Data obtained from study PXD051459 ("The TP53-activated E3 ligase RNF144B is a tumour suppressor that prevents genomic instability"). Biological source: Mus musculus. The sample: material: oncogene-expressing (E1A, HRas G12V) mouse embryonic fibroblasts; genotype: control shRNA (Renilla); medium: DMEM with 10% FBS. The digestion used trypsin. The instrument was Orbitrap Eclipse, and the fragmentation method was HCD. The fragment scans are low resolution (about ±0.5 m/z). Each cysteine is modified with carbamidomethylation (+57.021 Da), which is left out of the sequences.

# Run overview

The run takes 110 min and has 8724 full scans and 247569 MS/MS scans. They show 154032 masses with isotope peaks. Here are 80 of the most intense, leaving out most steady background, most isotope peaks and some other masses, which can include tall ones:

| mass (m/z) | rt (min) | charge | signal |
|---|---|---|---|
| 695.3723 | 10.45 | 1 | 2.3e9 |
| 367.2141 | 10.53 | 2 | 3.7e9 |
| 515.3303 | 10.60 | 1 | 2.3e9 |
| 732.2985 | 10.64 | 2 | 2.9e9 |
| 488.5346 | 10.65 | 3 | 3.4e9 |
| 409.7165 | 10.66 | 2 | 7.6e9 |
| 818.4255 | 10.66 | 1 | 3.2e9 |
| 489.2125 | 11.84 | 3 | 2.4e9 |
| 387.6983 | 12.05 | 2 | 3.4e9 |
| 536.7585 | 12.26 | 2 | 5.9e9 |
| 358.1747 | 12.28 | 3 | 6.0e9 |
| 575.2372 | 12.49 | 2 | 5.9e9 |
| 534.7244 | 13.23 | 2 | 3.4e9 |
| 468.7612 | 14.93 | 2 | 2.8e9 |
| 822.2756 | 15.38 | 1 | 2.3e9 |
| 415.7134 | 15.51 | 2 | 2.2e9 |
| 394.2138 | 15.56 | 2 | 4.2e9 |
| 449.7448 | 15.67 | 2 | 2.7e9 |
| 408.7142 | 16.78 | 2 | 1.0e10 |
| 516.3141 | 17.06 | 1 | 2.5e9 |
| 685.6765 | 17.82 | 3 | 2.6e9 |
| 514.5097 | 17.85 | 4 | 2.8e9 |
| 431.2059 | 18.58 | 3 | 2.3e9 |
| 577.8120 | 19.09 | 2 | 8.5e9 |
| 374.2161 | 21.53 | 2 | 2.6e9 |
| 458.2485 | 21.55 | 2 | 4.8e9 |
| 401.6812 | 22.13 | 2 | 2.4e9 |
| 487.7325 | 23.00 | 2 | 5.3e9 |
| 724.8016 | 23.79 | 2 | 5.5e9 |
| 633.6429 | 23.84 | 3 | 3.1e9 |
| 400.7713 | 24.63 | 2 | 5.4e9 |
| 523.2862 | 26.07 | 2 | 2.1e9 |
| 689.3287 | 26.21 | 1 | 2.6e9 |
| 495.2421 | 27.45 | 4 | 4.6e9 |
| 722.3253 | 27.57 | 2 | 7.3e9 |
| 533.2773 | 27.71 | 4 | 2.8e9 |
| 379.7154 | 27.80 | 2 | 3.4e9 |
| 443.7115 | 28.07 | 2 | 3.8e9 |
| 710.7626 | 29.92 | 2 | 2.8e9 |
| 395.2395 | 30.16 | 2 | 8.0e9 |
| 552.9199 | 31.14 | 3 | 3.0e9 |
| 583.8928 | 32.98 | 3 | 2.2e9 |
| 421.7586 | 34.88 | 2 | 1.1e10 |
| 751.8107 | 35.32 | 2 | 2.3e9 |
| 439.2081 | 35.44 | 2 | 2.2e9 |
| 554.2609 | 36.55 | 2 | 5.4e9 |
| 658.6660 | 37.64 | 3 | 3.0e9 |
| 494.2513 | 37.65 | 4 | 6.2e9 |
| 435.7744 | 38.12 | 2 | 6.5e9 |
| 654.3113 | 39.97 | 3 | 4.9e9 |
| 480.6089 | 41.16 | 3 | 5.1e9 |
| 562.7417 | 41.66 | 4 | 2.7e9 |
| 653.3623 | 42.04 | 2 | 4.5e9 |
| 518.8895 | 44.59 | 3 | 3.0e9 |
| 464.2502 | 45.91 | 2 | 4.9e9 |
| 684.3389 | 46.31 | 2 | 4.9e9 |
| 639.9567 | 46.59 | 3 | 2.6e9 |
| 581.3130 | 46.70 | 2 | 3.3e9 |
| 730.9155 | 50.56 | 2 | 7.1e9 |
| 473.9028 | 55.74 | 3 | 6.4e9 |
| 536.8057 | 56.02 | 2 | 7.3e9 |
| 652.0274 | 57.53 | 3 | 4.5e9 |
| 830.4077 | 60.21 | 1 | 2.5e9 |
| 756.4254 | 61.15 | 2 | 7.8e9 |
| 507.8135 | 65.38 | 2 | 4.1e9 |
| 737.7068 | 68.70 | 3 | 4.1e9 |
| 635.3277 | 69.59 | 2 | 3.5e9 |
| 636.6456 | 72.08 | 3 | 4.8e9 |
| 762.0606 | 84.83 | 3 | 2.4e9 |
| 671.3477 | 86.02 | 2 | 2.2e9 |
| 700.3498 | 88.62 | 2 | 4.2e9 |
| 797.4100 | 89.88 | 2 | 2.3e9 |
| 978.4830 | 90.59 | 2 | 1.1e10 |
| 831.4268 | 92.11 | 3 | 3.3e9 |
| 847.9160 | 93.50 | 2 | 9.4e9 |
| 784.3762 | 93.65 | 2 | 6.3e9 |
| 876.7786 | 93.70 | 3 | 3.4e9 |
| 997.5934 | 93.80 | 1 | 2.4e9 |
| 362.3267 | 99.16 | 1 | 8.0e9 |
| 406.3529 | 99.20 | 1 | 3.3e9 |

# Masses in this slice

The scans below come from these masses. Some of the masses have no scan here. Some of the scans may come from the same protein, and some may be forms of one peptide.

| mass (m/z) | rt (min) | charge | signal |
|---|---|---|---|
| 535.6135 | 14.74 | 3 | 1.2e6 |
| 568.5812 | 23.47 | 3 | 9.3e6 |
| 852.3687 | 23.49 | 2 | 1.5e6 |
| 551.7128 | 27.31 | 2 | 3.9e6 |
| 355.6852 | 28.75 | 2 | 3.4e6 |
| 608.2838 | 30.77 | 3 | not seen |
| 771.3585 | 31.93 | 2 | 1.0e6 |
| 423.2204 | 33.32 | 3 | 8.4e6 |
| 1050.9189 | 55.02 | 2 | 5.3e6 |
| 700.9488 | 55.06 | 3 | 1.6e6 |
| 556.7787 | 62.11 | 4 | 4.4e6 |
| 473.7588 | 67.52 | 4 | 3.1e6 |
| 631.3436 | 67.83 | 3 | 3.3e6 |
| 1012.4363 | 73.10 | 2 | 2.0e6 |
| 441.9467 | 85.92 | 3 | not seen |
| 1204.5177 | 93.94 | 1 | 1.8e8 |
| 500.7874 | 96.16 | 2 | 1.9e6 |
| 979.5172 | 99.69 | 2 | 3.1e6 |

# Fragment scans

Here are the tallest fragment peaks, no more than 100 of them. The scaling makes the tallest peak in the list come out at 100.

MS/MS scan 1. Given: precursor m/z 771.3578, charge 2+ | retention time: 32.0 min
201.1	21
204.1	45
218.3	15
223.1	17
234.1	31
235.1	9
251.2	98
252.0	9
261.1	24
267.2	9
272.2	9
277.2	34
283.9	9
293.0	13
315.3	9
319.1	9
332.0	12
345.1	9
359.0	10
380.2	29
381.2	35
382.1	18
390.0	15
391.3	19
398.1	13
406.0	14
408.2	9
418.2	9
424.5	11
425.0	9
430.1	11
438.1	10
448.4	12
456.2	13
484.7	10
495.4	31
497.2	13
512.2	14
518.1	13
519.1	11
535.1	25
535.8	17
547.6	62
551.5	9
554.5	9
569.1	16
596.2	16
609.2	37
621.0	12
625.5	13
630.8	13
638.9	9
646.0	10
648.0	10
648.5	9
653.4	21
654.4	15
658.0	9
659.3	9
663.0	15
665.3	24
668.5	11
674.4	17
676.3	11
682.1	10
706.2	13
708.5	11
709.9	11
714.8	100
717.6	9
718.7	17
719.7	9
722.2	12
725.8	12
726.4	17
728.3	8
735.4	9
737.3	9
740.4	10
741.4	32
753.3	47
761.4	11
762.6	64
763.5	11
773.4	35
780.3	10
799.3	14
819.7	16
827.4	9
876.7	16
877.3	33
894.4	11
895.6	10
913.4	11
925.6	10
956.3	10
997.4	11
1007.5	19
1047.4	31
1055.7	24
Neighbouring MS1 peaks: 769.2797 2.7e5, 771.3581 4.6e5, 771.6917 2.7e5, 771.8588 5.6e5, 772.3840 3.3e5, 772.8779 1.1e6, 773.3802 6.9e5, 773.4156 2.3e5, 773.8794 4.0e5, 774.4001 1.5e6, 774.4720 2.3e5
Fragment assignments:
- y2, 204.1
- y3, 319.1
- y6, 648.5
- y8, 877.3
- y10, 1047.4
- y13++, 714.8
- b2, 251.2
- b3, 380.2
- b4, 495.4
- b6, 665.3
- b7, 780.3
- b8, 894.4
- b9, 1007.5
- a2, 223.1
- precursor-H2O++, 762.6
What it could be:
#1 LHEDGIDNLSEDGK | near certain
Protein: tRNA pseudouridine synthase Pus10 (Pus10, Q9D3U0)

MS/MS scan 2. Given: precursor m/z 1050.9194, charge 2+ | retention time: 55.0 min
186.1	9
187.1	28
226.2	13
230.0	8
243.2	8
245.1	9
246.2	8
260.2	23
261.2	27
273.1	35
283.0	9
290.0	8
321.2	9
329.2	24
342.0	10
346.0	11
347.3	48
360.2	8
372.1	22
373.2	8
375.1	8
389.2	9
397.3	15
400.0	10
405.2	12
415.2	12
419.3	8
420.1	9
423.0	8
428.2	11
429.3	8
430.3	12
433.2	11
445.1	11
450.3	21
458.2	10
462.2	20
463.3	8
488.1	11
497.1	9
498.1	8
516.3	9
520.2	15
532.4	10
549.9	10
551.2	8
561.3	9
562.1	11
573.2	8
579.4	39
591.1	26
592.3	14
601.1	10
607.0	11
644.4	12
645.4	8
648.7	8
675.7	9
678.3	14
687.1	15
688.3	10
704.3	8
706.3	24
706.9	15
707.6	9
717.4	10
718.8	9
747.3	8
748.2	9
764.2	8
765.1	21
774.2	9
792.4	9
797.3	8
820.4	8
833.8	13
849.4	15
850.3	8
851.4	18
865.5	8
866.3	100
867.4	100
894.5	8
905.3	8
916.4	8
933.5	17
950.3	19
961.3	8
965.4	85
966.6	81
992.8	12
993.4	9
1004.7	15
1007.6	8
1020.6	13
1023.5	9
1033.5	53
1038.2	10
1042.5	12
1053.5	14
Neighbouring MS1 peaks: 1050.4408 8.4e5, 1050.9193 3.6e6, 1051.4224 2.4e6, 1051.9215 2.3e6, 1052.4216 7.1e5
Fragment assignments:
- y2, 260.2
- y3, 347.3
- y4, 462.2
- y6, 706.3
- y7, 866.3
- y8, 965.4
- y13++, 865.5
- b2, 187.1
- b4, 372.1
- b5, 532.4
- b8, 950.3
- y2-NH3, 243.2
- y3-H2O, 329.2
- b3-H2O, 226.2
- y4 M+1, 463.3
What it could be:
#1 VSGQCCEEWVCDEDSIK | near certain
Protein: CCN family member 1 (Ccn1, P18406)

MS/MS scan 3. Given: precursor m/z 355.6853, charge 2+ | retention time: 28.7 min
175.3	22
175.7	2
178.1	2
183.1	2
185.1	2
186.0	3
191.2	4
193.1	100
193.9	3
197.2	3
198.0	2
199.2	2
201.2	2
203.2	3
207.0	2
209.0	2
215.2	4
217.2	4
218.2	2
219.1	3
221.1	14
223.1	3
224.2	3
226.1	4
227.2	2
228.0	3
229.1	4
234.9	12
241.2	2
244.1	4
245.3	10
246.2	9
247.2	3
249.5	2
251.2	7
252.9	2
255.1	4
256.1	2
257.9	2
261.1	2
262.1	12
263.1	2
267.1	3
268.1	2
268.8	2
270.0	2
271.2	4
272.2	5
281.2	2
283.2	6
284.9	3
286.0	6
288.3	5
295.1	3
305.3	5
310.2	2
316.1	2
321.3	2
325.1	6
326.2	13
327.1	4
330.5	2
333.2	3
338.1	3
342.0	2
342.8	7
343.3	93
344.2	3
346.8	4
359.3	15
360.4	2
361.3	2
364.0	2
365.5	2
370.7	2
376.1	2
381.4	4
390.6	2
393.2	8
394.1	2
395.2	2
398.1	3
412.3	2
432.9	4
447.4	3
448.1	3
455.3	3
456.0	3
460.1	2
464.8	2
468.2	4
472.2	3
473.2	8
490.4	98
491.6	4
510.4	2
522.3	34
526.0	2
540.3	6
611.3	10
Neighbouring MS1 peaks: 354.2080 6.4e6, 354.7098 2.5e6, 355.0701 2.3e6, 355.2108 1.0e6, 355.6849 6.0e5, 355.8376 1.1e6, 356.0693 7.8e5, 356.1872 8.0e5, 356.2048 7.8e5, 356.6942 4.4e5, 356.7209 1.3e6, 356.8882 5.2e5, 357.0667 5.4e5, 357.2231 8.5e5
Fragment assignments: none made
What it could be: no reliable match

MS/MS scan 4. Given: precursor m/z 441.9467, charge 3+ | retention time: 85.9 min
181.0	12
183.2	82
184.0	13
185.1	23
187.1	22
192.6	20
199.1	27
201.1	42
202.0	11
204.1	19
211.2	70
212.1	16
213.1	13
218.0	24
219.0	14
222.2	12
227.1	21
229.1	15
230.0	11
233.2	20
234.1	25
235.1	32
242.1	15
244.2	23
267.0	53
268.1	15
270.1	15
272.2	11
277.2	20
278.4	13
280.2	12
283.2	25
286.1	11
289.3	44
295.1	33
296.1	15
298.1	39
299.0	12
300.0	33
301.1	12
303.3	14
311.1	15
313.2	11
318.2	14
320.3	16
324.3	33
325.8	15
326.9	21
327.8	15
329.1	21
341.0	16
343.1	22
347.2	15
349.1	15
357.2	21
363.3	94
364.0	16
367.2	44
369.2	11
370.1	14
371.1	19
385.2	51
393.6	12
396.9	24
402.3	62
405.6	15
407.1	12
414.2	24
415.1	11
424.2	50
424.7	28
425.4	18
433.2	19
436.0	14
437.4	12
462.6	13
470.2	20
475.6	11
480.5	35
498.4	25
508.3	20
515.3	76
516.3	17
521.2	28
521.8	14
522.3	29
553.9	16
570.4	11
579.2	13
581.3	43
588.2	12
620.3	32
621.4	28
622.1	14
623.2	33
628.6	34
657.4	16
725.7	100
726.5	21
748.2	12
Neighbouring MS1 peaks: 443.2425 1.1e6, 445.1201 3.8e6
Fragment assignments:
- y3, 289.3
- y4, 402.3
- y5, 515.3
- y6, 628.6
- y7, 725.7
- y7++, 363.3
- b2, 211.2
- b3, 298.1
- b4, 385.2
- b6++, 300.0
- b11++, 553.9
- a2, 183.2
- b5 or y5-NH3, 498.4
- y5 M+1, 516.3
- y7 M+1, 726.5
What it could be:
#1 PLSSLTPLILAAK | likely
#2 PLSSLTPLIIAAK | long shot
Protein: Serine/threonine-protein kinase PAK 2 (Pak2, Q8CIN4) (or a close relative)

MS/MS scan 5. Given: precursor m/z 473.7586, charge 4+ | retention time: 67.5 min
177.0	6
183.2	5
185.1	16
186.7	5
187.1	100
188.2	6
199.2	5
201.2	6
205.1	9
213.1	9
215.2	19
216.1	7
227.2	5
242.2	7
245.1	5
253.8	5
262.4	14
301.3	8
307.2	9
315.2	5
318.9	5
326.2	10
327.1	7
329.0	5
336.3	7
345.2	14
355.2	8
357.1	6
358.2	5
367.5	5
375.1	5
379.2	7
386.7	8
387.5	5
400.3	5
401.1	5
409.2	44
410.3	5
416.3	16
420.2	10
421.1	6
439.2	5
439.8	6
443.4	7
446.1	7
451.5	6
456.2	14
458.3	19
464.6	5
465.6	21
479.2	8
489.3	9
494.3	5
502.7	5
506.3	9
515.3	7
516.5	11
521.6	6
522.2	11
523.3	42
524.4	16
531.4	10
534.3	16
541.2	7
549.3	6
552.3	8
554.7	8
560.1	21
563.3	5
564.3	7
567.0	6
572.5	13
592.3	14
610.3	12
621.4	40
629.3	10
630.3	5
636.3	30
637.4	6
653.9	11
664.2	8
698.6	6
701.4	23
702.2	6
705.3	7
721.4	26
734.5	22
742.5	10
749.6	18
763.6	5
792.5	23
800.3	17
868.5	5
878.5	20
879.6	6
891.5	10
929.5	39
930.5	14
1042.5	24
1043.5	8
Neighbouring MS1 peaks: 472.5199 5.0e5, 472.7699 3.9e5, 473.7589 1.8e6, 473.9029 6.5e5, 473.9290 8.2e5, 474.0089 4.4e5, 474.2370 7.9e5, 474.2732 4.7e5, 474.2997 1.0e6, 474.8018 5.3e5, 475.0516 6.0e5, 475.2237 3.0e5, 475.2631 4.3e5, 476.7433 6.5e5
Fragment assignments:
- y3, 409.2
- y3++, 205.1
- y4, 523.3
- y5, 636.3
- y6, 749.6
- y7, 878.5
- y8++, 489.3
- b2, 215.2
- b9++, 458.3
- b11++, 572.5
- b12++, 629.3
- b14++, 742.5
- y4-NH3, 506.3
- a2, 187.1
- y3 M+1, 410.3
- y4 M+1, 524.4
- y5 M+1, 637.4
- y7 M+1, 879.6
What it could be:
#1 TLGN[Deamidated]GRPFAVELLNPHR | very likely
Protein: tRNA pseudouridine synthase Pus10 (Pus10, Q9D3U0)

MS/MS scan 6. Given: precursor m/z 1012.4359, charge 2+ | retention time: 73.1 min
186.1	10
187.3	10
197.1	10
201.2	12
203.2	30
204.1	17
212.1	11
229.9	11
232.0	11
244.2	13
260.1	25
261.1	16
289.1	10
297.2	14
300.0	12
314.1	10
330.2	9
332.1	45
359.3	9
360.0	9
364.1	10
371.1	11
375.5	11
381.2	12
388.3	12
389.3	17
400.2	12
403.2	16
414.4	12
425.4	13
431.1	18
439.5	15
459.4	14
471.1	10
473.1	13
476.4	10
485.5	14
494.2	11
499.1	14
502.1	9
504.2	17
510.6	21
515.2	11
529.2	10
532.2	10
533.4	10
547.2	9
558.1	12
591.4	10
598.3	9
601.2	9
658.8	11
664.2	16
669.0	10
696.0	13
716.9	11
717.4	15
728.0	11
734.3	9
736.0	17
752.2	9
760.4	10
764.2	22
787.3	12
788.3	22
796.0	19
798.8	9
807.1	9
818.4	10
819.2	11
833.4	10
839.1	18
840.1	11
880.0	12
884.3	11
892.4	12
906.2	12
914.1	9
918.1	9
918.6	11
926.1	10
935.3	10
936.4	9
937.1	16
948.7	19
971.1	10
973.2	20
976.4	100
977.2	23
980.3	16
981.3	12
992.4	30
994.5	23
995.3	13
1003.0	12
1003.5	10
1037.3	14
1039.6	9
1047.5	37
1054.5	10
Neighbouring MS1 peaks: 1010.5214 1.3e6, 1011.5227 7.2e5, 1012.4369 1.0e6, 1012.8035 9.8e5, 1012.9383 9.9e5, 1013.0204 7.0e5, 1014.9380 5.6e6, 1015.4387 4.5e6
Fragment assignments:
- y2, 260.1
- y4, 504.2
- y6, 764.2
- y8, 976.4
- y9, 1047.5
- b3, 332.1
- b4, 431.1
- b8, 906.2
- b3-H2O, 314.1
- precursor-H2O++, 1003.5
What it could be:
#1 AMEVCVTDAAPDMEEDLK | near certain
Protein: Pre-rRNA-processing protein TSR1 homolog (Tsr1, Q5SWD9)

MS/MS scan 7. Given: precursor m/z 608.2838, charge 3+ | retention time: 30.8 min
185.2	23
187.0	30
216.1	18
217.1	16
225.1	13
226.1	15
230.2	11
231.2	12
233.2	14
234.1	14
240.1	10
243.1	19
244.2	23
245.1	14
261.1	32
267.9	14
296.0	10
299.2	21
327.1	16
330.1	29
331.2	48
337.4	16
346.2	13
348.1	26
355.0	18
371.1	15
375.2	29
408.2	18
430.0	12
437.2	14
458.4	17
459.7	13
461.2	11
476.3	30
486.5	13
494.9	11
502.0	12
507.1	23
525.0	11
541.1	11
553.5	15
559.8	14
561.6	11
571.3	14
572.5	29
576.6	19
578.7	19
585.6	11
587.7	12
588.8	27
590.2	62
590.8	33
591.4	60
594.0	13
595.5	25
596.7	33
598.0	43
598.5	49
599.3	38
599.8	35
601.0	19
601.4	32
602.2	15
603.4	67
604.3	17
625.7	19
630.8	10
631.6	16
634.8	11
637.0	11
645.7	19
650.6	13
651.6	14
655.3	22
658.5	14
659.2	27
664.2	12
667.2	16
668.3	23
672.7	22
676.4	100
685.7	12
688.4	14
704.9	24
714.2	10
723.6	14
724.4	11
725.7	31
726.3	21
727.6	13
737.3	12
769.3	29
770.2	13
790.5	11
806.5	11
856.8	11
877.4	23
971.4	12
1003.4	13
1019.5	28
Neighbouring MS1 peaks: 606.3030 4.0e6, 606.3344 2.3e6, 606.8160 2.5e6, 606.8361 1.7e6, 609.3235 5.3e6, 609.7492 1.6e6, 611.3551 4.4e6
Fragment assignments:
- y3, 331.2
- y6, 659.2
- y7, 790.5
- y8, 877.4
- y11++, 625.7
- y12++, 676.4
- y13++, 725.7
- y14++, 769.3
- b2, 187.0
What it could be:
#1 EGVSVTEDESMAEKPSK | near certain
Protein: tRNA pseudouridine synthase Pus10 (Pus10, Q9D3U0)

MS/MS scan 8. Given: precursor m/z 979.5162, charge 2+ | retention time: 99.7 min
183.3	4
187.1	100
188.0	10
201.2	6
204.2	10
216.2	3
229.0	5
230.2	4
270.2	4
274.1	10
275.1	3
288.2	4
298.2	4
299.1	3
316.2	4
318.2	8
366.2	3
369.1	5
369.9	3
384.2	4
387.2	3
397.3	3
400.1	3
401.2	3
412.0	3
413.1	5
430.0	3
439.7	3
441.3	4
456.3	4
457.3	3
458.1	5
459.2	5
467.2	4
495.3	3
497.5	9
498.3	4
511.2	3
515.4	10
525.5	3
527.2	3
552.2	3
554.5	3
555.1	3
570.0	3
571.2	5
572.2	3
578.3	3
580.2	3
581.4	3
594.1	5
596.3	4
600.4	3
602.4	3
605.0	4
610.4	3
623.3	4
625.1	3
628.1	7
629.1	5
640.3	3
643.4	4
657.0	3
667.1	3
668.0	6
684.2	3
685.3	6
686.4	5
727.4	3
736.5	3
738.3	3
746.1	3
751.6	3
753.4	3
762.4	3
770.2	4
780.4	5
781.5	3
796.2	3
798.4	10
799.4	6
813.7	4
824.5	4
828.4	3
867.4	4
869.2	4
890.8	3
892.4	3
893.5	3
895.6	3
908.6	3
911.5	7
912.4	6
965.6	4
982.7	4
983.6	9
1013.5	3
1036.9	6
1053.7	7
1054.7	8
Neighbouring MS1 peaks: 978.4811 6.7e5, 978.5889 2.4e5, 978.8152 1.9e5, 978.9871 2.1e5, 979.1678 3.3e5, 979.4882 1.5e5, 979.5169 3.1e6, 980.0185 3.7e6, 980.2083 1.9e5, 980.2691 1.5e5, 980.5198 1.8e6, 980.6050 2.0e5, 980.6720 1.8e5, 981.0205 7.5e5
Fragment assignments:
- y2, 187.1
- y3, 318.2
- b2, 229.0
- b3, 316.2
- b5, 458.1
- b8, 685.3
- b9, 798.4
- b10, 911.5
- b4-H2O, 369.1
- b9-H2O, 780.4
- a2, 201.2
- a3, 288.2
- b9-H2O M+1, 781.5
- b9 M+1, 799.4
- b10 M+1, 912.4
What it could be:
#1 DLSAAGIGLLAAATQSLSMPA | near certain
Protein: Matrin-3 (Matr3, Q8K310)

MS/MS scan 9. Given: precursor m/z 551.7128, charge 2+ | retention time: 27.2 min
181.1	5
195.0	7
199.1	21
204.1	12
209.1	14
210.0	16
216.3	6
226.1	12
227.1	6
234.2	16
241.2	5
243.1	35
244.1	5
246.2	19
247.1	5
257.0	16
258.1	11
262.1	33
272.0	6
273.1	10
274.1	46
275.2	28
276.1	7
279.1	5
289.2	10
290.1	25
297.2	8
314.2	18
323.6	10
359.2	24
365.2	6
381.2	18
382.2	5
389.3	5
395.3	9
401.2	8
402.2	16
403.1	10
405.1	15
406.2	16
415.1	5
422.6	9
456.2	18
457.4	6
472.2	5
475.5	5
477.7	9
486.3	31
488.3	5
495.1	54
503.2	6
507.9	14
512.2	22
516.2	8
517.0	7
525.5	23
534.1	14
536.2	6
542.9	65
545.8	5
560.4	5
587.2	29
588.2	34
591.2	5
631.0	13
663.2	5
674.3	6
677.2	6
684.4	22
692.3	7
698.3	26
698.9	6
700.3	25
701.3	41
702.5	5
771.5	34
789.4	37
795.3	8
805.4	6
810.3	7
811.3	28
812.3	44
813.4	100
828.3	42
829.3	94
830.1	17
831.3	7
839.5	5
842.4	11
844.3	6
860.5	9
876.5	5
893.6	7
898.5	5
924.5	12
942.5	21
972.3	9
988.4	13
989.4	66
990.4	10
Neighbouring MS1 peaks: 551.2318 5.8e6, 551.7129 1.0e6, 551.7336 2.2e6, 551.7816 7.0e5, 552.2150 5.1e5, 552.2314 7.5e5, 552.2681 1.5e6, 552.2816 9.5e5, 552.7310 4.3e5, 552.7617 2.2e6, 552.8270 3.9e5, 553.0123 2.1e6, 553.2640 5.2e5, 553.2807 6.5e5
Fragment assignments:
- y2, 234.2
- y3, 381.2
- y4, 512.2
- y6, 698.3
- y7, 813.4
- y8, 942.5
- b2, 290.1
- b3, 405.1
- b5, 591.2
- y7-H2O, 795.3
- b2-H2O, 272.0
- a2, 262.1
- precursor-H2O++, 542.9
- y3 M+1, 382.2
What it could be:
#1 CEDGEMFSK | near certain
Protein: CCN family member 1 (Ccn1, P18406)

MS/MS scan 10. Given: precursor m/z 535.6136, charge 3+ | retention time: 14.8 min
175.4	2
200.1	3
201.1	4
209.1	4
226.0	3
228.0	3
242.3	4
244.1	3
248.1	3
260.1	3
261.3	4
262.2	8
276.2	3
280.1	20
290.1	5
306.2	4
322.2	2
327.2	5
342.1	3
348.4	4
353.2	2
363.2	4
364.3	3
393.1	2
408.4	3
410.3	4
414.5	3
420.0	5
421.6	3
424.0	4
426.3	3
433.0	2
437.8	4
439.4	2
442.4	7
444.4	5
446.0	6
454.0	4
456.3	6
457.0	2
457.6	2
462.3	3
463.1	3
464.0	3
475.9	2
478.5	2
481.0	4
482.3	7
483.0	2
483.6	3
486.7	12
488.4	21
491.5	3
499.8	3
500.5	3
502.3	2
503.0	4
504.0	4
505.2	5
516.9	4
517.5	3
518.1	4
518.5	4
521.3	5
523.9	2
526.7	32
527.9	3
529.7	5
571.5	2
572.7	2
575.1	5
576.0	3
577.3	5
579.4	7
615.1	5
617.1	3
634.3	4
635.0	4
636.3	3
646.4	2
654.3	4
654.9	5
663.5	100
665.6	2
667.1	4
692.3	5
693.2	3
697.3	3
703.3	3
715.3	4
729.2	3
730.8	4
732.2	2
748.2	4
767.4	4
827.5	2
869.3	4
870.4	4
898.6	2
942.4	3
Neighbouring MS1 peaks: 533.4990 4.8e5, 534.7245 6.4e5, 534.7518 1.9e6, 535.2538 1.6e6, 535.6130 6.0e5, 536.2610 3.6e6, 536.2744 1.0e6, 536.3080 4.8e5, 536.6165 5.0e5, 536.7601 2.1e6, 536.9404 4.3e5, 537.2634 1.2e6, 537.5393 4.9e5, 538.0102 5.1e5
Fragment assignments:
- y2, 290.1
- y14++, 663.5
- y15+++, 488.4
- b3, 280.1
- b3-H2O, 262.2
What it could be:
#1 AAHPAAIVAAGGGDRDR | near certain
Protein: A-kinase anchoring protein 17A (Akap17a, A0AAA9WW07)

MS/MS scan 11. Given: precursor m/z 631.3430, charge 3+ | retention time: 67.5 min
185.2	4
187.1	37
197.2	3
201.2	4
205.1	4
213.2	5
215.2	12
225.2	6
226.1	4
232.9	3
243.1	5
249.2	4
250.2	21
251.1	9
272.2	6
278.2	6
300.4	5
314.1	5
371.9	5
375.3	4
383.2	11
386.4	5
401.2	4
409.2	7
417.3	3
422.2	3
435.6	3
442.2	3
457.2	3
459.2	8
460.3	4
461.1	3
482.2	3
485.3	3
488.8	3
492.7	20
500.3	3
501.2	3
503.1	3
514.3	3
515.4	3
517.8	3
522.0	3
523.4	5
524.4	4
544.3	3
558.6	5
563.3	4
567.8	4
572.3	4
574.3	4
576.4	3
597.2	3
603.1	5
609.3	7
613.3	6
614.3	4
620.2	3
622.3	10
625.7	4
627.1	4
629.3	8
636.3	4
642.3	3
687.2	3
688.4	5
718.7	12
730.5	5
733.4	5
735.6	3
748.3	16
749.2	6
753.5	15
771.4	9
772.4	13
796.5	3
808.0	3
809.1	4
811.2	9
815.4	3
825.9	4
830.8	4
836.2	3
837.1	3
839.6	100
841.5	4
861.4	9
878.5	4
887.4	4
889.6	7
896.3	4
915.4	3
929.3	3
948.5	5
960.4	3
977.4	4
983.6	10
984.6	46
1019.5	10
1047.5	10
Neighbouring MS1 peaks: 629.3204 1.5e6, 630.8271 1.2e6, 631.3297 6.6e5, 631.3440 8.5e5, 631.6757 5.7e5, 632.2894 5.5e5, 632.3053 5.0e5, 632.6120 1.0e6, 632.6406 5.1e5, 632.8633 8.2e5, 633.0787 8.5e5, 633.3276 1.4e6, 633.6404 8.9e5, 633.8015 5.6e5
The same neutral mass as scan 5, at another charge and at about the same time. The peaks in common include scan 5's b2, b12++, y3, y4, y5 and y7.
Fragment assignments:
- y3, 409.2
- y4, 523.4
- y5, 636.3
- y7, 878.5
- y13++, 753.5
- y14++, 811.2
- y15++, 839.6
- b2, 215.2
- b3, 272.2
- b12++, 629.3
- y7-NH3, 861.4
- a2, 187.1
What it could be:
#1 TLGN[Deamidated]GRPFAVELLNPHR | very likely
Protein: tRNA pseudouridine synthase Pus10 (Pus10, Q9D3U0)

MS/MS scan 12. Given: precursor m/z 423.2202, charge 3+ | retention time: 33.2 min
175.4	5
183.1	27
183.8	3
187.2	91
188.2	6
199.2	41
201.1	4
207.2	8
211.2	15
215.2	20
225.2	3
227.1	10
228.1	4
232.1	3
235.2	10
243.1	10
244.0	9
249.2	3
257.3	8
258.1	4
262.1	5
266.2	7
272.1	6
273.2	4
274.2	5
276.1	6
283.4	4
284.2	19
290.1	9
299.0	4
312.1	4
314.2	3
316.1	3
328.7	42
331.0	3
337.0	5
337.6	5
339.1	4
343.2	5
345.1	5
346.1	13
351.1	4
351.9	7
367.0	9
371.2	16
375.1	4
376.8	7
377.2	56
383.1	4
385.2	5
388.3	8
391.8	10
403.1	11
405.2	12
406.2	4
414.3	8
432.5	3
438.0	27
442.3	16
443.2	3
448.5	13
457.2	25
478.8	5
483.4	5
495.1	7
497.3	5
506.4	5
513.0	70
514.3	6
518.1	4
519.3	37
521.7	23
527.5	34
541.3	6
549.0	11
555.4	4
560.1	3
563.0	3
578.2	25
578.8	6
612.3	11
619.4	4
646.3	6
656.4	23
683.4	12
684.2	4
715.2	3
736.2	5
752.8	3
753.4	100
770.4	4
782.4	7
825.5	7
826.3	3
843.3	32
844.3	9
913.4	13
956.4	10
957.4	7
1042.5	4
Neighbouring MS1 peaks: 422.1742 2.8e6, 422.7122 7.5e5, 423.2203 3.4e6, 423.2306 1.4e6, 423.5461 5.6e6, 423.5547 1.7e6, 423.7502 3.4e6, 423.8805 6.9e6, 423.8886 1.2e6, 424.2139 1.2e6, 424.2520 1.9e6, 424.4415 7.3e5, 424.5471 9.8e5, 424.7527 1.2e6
Fragment assignments:
- y2, 284.2
- y6, 612.3
- y7, 683.4
- y8, 843.3
- y9, 956.4
- y9++, 478.8
- y10++, 527.5
- b2, 215.2
- b3, 312.1
- b6, 656.4
- b6++, 328.7
- y2-H2O, 266.2
- a2, 187.2
- y8 M+1, 844.3
- y9 M+1, 957.4
What it could be:
#1 TLPLCAVGGDHK | very likely
Protein: Nucleoporin Nup37 (Nup37, Q9CWU9)

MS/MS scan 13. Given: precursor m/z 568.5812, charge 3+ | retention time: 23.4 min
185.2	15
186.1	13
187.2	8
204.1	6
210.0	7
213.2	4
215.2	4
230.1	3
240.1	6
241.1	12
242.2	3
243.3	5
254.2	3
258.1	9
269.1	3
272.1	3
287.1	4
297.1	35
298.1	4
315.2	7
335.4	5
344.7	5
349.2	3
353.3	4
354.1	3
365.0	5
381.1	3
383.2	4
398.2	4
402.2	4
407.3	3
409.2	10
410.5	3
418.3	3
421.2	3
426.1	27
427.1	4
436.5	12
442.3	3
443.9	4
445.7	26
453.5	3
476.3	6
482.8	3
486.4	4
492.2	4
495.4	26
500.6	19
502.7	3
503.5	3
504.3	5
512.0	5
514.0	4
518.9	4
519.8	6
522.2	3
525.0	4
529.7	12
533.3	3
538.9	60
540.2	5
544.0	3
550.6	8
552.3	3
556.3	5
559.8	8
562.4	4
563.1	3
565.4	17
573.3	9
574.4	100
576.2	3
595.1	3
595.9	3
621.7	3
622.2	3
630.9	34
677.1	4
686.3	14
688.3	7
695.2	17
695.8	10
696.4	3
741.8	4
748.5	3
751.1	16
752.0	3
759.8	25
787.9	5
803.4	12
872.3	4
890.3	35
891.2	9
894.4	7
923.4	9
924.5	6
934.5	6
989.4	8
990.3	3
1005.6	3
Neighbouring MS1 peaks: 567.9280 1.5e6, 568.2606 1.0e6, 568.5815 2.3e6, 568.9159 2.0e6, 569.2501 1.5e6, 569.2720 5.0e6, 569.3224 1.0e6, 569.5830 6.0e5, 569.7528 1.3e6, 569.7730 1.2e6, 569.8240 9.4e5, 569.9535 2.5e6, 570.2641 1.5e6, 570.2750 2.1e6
Fragment assignments:
- y3, 436.5
- y4, 573.3
- y5, 688.3
- y6, 803.4
- y7, 890.3
- y7++, 445.7
- y8, 989.4
- y8++, 495.4
- y9++, 538.9
- y10++, 574.4
- y11++, 630.9
- y12++, 695.2
- b3, 315.2
- y9-H2O++, 529.7
- y10-H2O++, 565.4
- y12-H2O++, 686.3
- b3-H2O, 297.1
- b4-H2O, 426.1
- b4-H2O M+1, 427.1
- y7 M+1, 891.2
- y8 M+1, 990.3
What it could be:
#1 EGQELASVSDDHTCR | near certain
Protein: Nucleoporin Nup37 (Nup37, Q9CWU9)

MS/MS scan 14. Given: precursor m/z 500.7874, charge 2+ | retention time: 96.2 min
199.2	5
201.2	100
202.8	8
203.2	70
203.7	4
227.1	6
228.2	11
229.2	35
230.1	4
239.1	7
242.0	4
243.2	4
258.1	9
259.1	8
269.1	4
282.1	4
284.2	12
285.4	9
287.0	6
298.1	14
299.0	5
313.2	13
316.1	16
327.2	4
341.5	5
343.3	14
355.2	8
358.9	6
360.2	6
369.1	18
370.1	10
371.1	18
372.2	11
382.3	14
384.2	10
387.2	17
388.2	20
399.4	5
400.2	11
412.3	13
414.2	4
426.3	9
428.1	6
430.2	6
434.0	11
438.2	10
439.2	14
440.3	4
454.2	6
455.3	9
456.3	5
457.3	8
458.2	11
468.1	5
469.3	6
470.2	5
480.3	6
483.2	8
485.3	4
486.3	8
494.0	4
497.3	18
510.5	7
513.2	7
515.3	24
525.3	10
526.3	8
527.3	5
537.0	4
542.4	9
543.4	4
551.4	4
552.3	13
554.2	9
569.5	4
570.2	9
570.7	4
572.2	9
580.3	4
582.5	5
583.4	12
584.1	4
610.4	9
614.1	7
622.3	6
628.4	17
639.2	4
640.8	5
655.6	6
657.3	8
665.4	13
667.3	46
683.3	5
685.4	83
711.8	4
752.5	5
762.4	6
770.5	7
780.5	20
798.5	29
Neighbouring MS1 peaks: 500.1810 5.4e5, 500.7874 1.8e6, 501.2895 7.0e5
Relative to scan 8, this peptide measures about 957.46 Da lighter. The peaks in common include that scan's b2, b5 and b9.
Fragment assignments:
- y2, 203.2
- y5, 486.3
- y8, 685.4
- b2, 229.2
- b4, 387.2
- b5, 458.2
- b6, 515.3
- b7, 628.4
- b9, 798.5
- b3-H2O, 298.1
- b6-H2O, 497.3
- b7-H2O, 610.4
- b8-H2O, 667.3
- b9-H2O, 780.5
- a2, 201.2
- b3 or y3, 316.1
What it could be:
#1 DLSAAGIGLLA | near certain
Protein: Matrin-3 (Matr3, Q8K310)

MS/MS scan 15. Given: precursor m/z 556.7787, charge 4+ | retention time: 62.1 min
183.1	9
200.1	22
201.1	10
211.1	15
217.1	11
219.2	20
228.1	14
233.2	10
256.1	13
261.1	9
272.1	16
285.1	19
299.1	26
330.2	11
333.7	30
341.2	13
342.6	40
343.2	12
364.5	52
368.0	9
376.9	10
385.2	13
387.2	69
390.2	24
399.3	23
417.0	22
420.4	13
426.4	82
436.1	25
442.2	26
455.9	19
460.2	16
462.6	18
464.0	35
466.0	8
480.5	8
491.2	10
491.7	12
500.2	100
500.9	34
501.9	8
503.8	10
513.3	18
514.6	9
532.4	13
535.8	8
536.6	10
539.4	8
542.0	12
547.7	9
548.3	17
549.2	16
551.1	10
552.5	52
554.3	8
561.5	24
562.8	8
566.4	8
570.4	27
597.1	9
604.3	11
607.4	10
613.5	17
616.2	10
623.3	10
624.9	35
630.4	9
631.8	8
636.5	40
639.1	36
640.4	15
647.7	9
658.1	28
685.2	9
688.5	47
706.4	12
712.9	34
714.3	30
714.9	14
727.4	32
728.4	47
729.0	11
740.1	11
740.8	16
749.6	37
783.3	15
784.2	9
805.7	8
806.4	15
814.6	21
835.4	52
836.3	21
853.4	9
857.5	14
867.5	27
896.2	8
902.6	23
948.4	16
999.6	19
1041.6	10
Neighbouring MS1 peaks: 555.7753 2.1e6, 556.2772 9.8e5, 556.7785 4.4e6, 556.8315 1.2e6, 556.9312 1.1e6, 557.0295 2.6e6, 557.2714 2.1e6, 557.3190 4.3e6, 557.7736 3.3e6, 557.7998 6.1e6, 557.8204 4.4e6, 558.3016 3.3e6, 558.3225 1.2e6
Fragment assignments:
- y3, 387.2
- y6, 688.5
- y7, 835.4
- y12++, 658.1
- y13++, 714.3
- y15++, 814.6
- b4, 460.2
- b6++, 342.6
- b7++, 399.3
- b8++, 455.9
- b11++, 570.4
- b12++, 639.1
- b12+++, 426.4
- b13+++, 464.0
- b2 or y2-H2O, 272.1
- y8 or y17++, 948.4
- precursor-H2O++++, 552.5
- y7 M+1, 836.3
What it could be:
#1 RN[Deamidated]GMHSLIATGHLFSVDPDR | very likely
Protein: Pre-rRNA-processing protein TSR1 homolog (Tsr1, Q5SWD9)

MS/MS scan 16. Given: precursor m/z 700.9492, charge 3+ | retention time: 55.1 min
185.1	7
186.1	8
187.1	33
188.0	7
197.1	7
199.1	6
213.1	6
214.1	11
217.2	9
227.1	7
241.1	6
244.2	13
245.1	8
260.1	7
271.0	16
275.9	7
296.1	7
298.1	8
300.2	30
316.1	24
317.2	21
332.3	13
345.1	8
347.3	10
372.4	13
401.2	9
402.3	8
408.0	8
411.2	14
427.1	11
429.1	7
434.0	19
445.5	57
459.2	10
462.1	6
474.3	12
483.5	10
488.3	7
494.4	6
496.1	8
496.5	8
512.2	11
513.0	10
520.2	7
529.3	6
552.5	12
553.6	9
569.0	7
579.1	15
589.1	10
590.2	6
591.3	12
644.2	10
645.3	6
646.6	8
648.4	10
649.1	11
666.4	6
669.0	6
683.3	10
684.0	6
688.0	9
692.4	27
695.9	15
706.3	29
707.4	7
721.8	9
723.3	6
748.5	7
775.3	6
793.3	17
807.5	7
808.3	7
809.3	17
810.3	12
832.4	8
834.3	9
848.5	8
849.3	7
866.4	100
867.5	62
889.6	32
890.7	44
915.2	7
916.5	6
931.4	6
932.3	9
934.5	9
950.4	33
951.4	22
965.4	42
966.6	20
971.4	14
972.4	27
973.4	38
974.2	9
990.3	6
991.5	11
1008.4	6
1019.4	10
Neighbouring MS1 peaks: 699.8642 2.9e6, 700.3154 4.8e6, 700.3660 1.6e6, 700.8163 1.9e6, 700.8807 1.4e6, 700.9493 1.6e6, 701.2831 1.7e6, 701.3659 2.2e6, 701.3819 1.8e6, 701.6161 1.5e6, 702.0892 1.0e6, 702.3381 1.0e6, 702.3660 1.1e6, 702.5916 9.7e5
The same neutral mass as scan 2, at another charge and at about the same time. Recurring here: scan 2's b2, b8, y3, y6, y7 and y8.
Fragment assignments:
- y3, 347.3
- y5, 591.3
- y5++, 296.1
- y6, 706.3
- y7, 866.4
- y8, 965.4
- y8++, 483.5
- b2, 187.1
- b3, 244.2
- b6, 692.4
- b8, 950.4
- b8-H2O, 932.3
- a7, 793.3
- y6 M+1, 707.4
- y7 M+1, 867.5
- b8 M+1, 951.4
What it could be:
#1 VSGQCCEEWVCDEDSIK | near certain
Protein: CCN family member 1 (Ccn1, P18406)

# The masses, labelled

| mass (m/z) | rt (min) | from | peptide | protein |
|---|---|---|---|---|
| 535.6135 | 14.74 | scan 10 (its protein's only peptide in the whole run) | AAHPAAIVAAGGGDRDR | Akap17a (rests on one peptide) |
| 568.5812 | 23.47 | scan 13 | EGQELASVSDDHTCR | Nup37 |
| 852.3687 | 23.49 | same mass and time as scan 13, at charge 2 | EGQELASVSDDHTCR | Nup37 |
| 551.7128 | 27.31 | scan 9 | CEDGEMFSK | Ccn1 |
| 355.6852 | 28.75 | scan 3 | unknown | - |
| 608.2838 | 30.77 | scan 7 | EGVSVTEDESMAEKPSK | Pus10 |
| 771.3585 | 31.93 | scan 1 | LHEDGIDNLSEDGK | Pus10 |
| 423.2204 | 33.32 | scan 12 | TLPLCAVGGDHK | Nup37 |
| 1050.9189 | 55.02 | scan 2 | VSGQCCEEWVCDEDSIK | Ccn1 |
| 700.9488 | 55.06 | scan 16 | VSGQCCEEWVCDEDSIK | Ccn1 |
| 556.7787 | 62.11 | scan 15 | RN[Deamidated]GMHSLIATGHLFSVDPDR | Tsr1 |
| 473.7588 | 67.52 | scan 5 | TLGN[Deamidated]GRPFAVELLNPHR | Pus10 |
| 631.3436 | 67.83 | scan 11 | TLGN[Deamidated]GRPFAVELLNPHR | Pus10 |
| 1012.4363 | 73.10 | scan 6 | AMEVCVTDAAPDMEEDLK | Tsr1 |
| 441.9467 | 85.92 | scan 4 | PLSSLTPLILAAK (I or L uncertain) | Pak2 (or a close relative) |
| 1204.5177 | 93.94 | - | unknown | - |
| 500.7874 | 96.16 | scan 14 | DLSAAGIGLLA | Matr3 |
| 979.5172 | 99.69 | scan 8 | DLSAAGIGLLAAATQSLSMPA | Matr3 |

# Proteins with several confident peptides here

- Scans 1, 5, 7 and 11: 3 peptides of tRNA pseudouridine synthase Pus10 (Pus10, Q9D3U0). These scans cover residues 73-103 and 347-363 of its 527 residues.
- Scans 2, 9 and 16: 2 peptides of CCN family member 1 (Ccn1, P18406). These scans cover residues 153-169 and 335-343 of its 379 residues.
- Scans 6 and 15: 2 peptides of Pre-rRNA-processing protein TSR1 homolog (Tsr1, Q5SWD9). These scans cover residues 325-342 and 671-690 of its 803 residues.
- Scans 8 and 14: 2 peptides of Matrin-3 (Matr3, Q8K310). These scans cover residues 20-40 of its 846 residues.
- Scans 12 and 13: 2 peptides of Nucleoporin Nup37 (Nup37, Q9CWU9). These scans cover residues 136-150 and 307-318 of its 326 residues.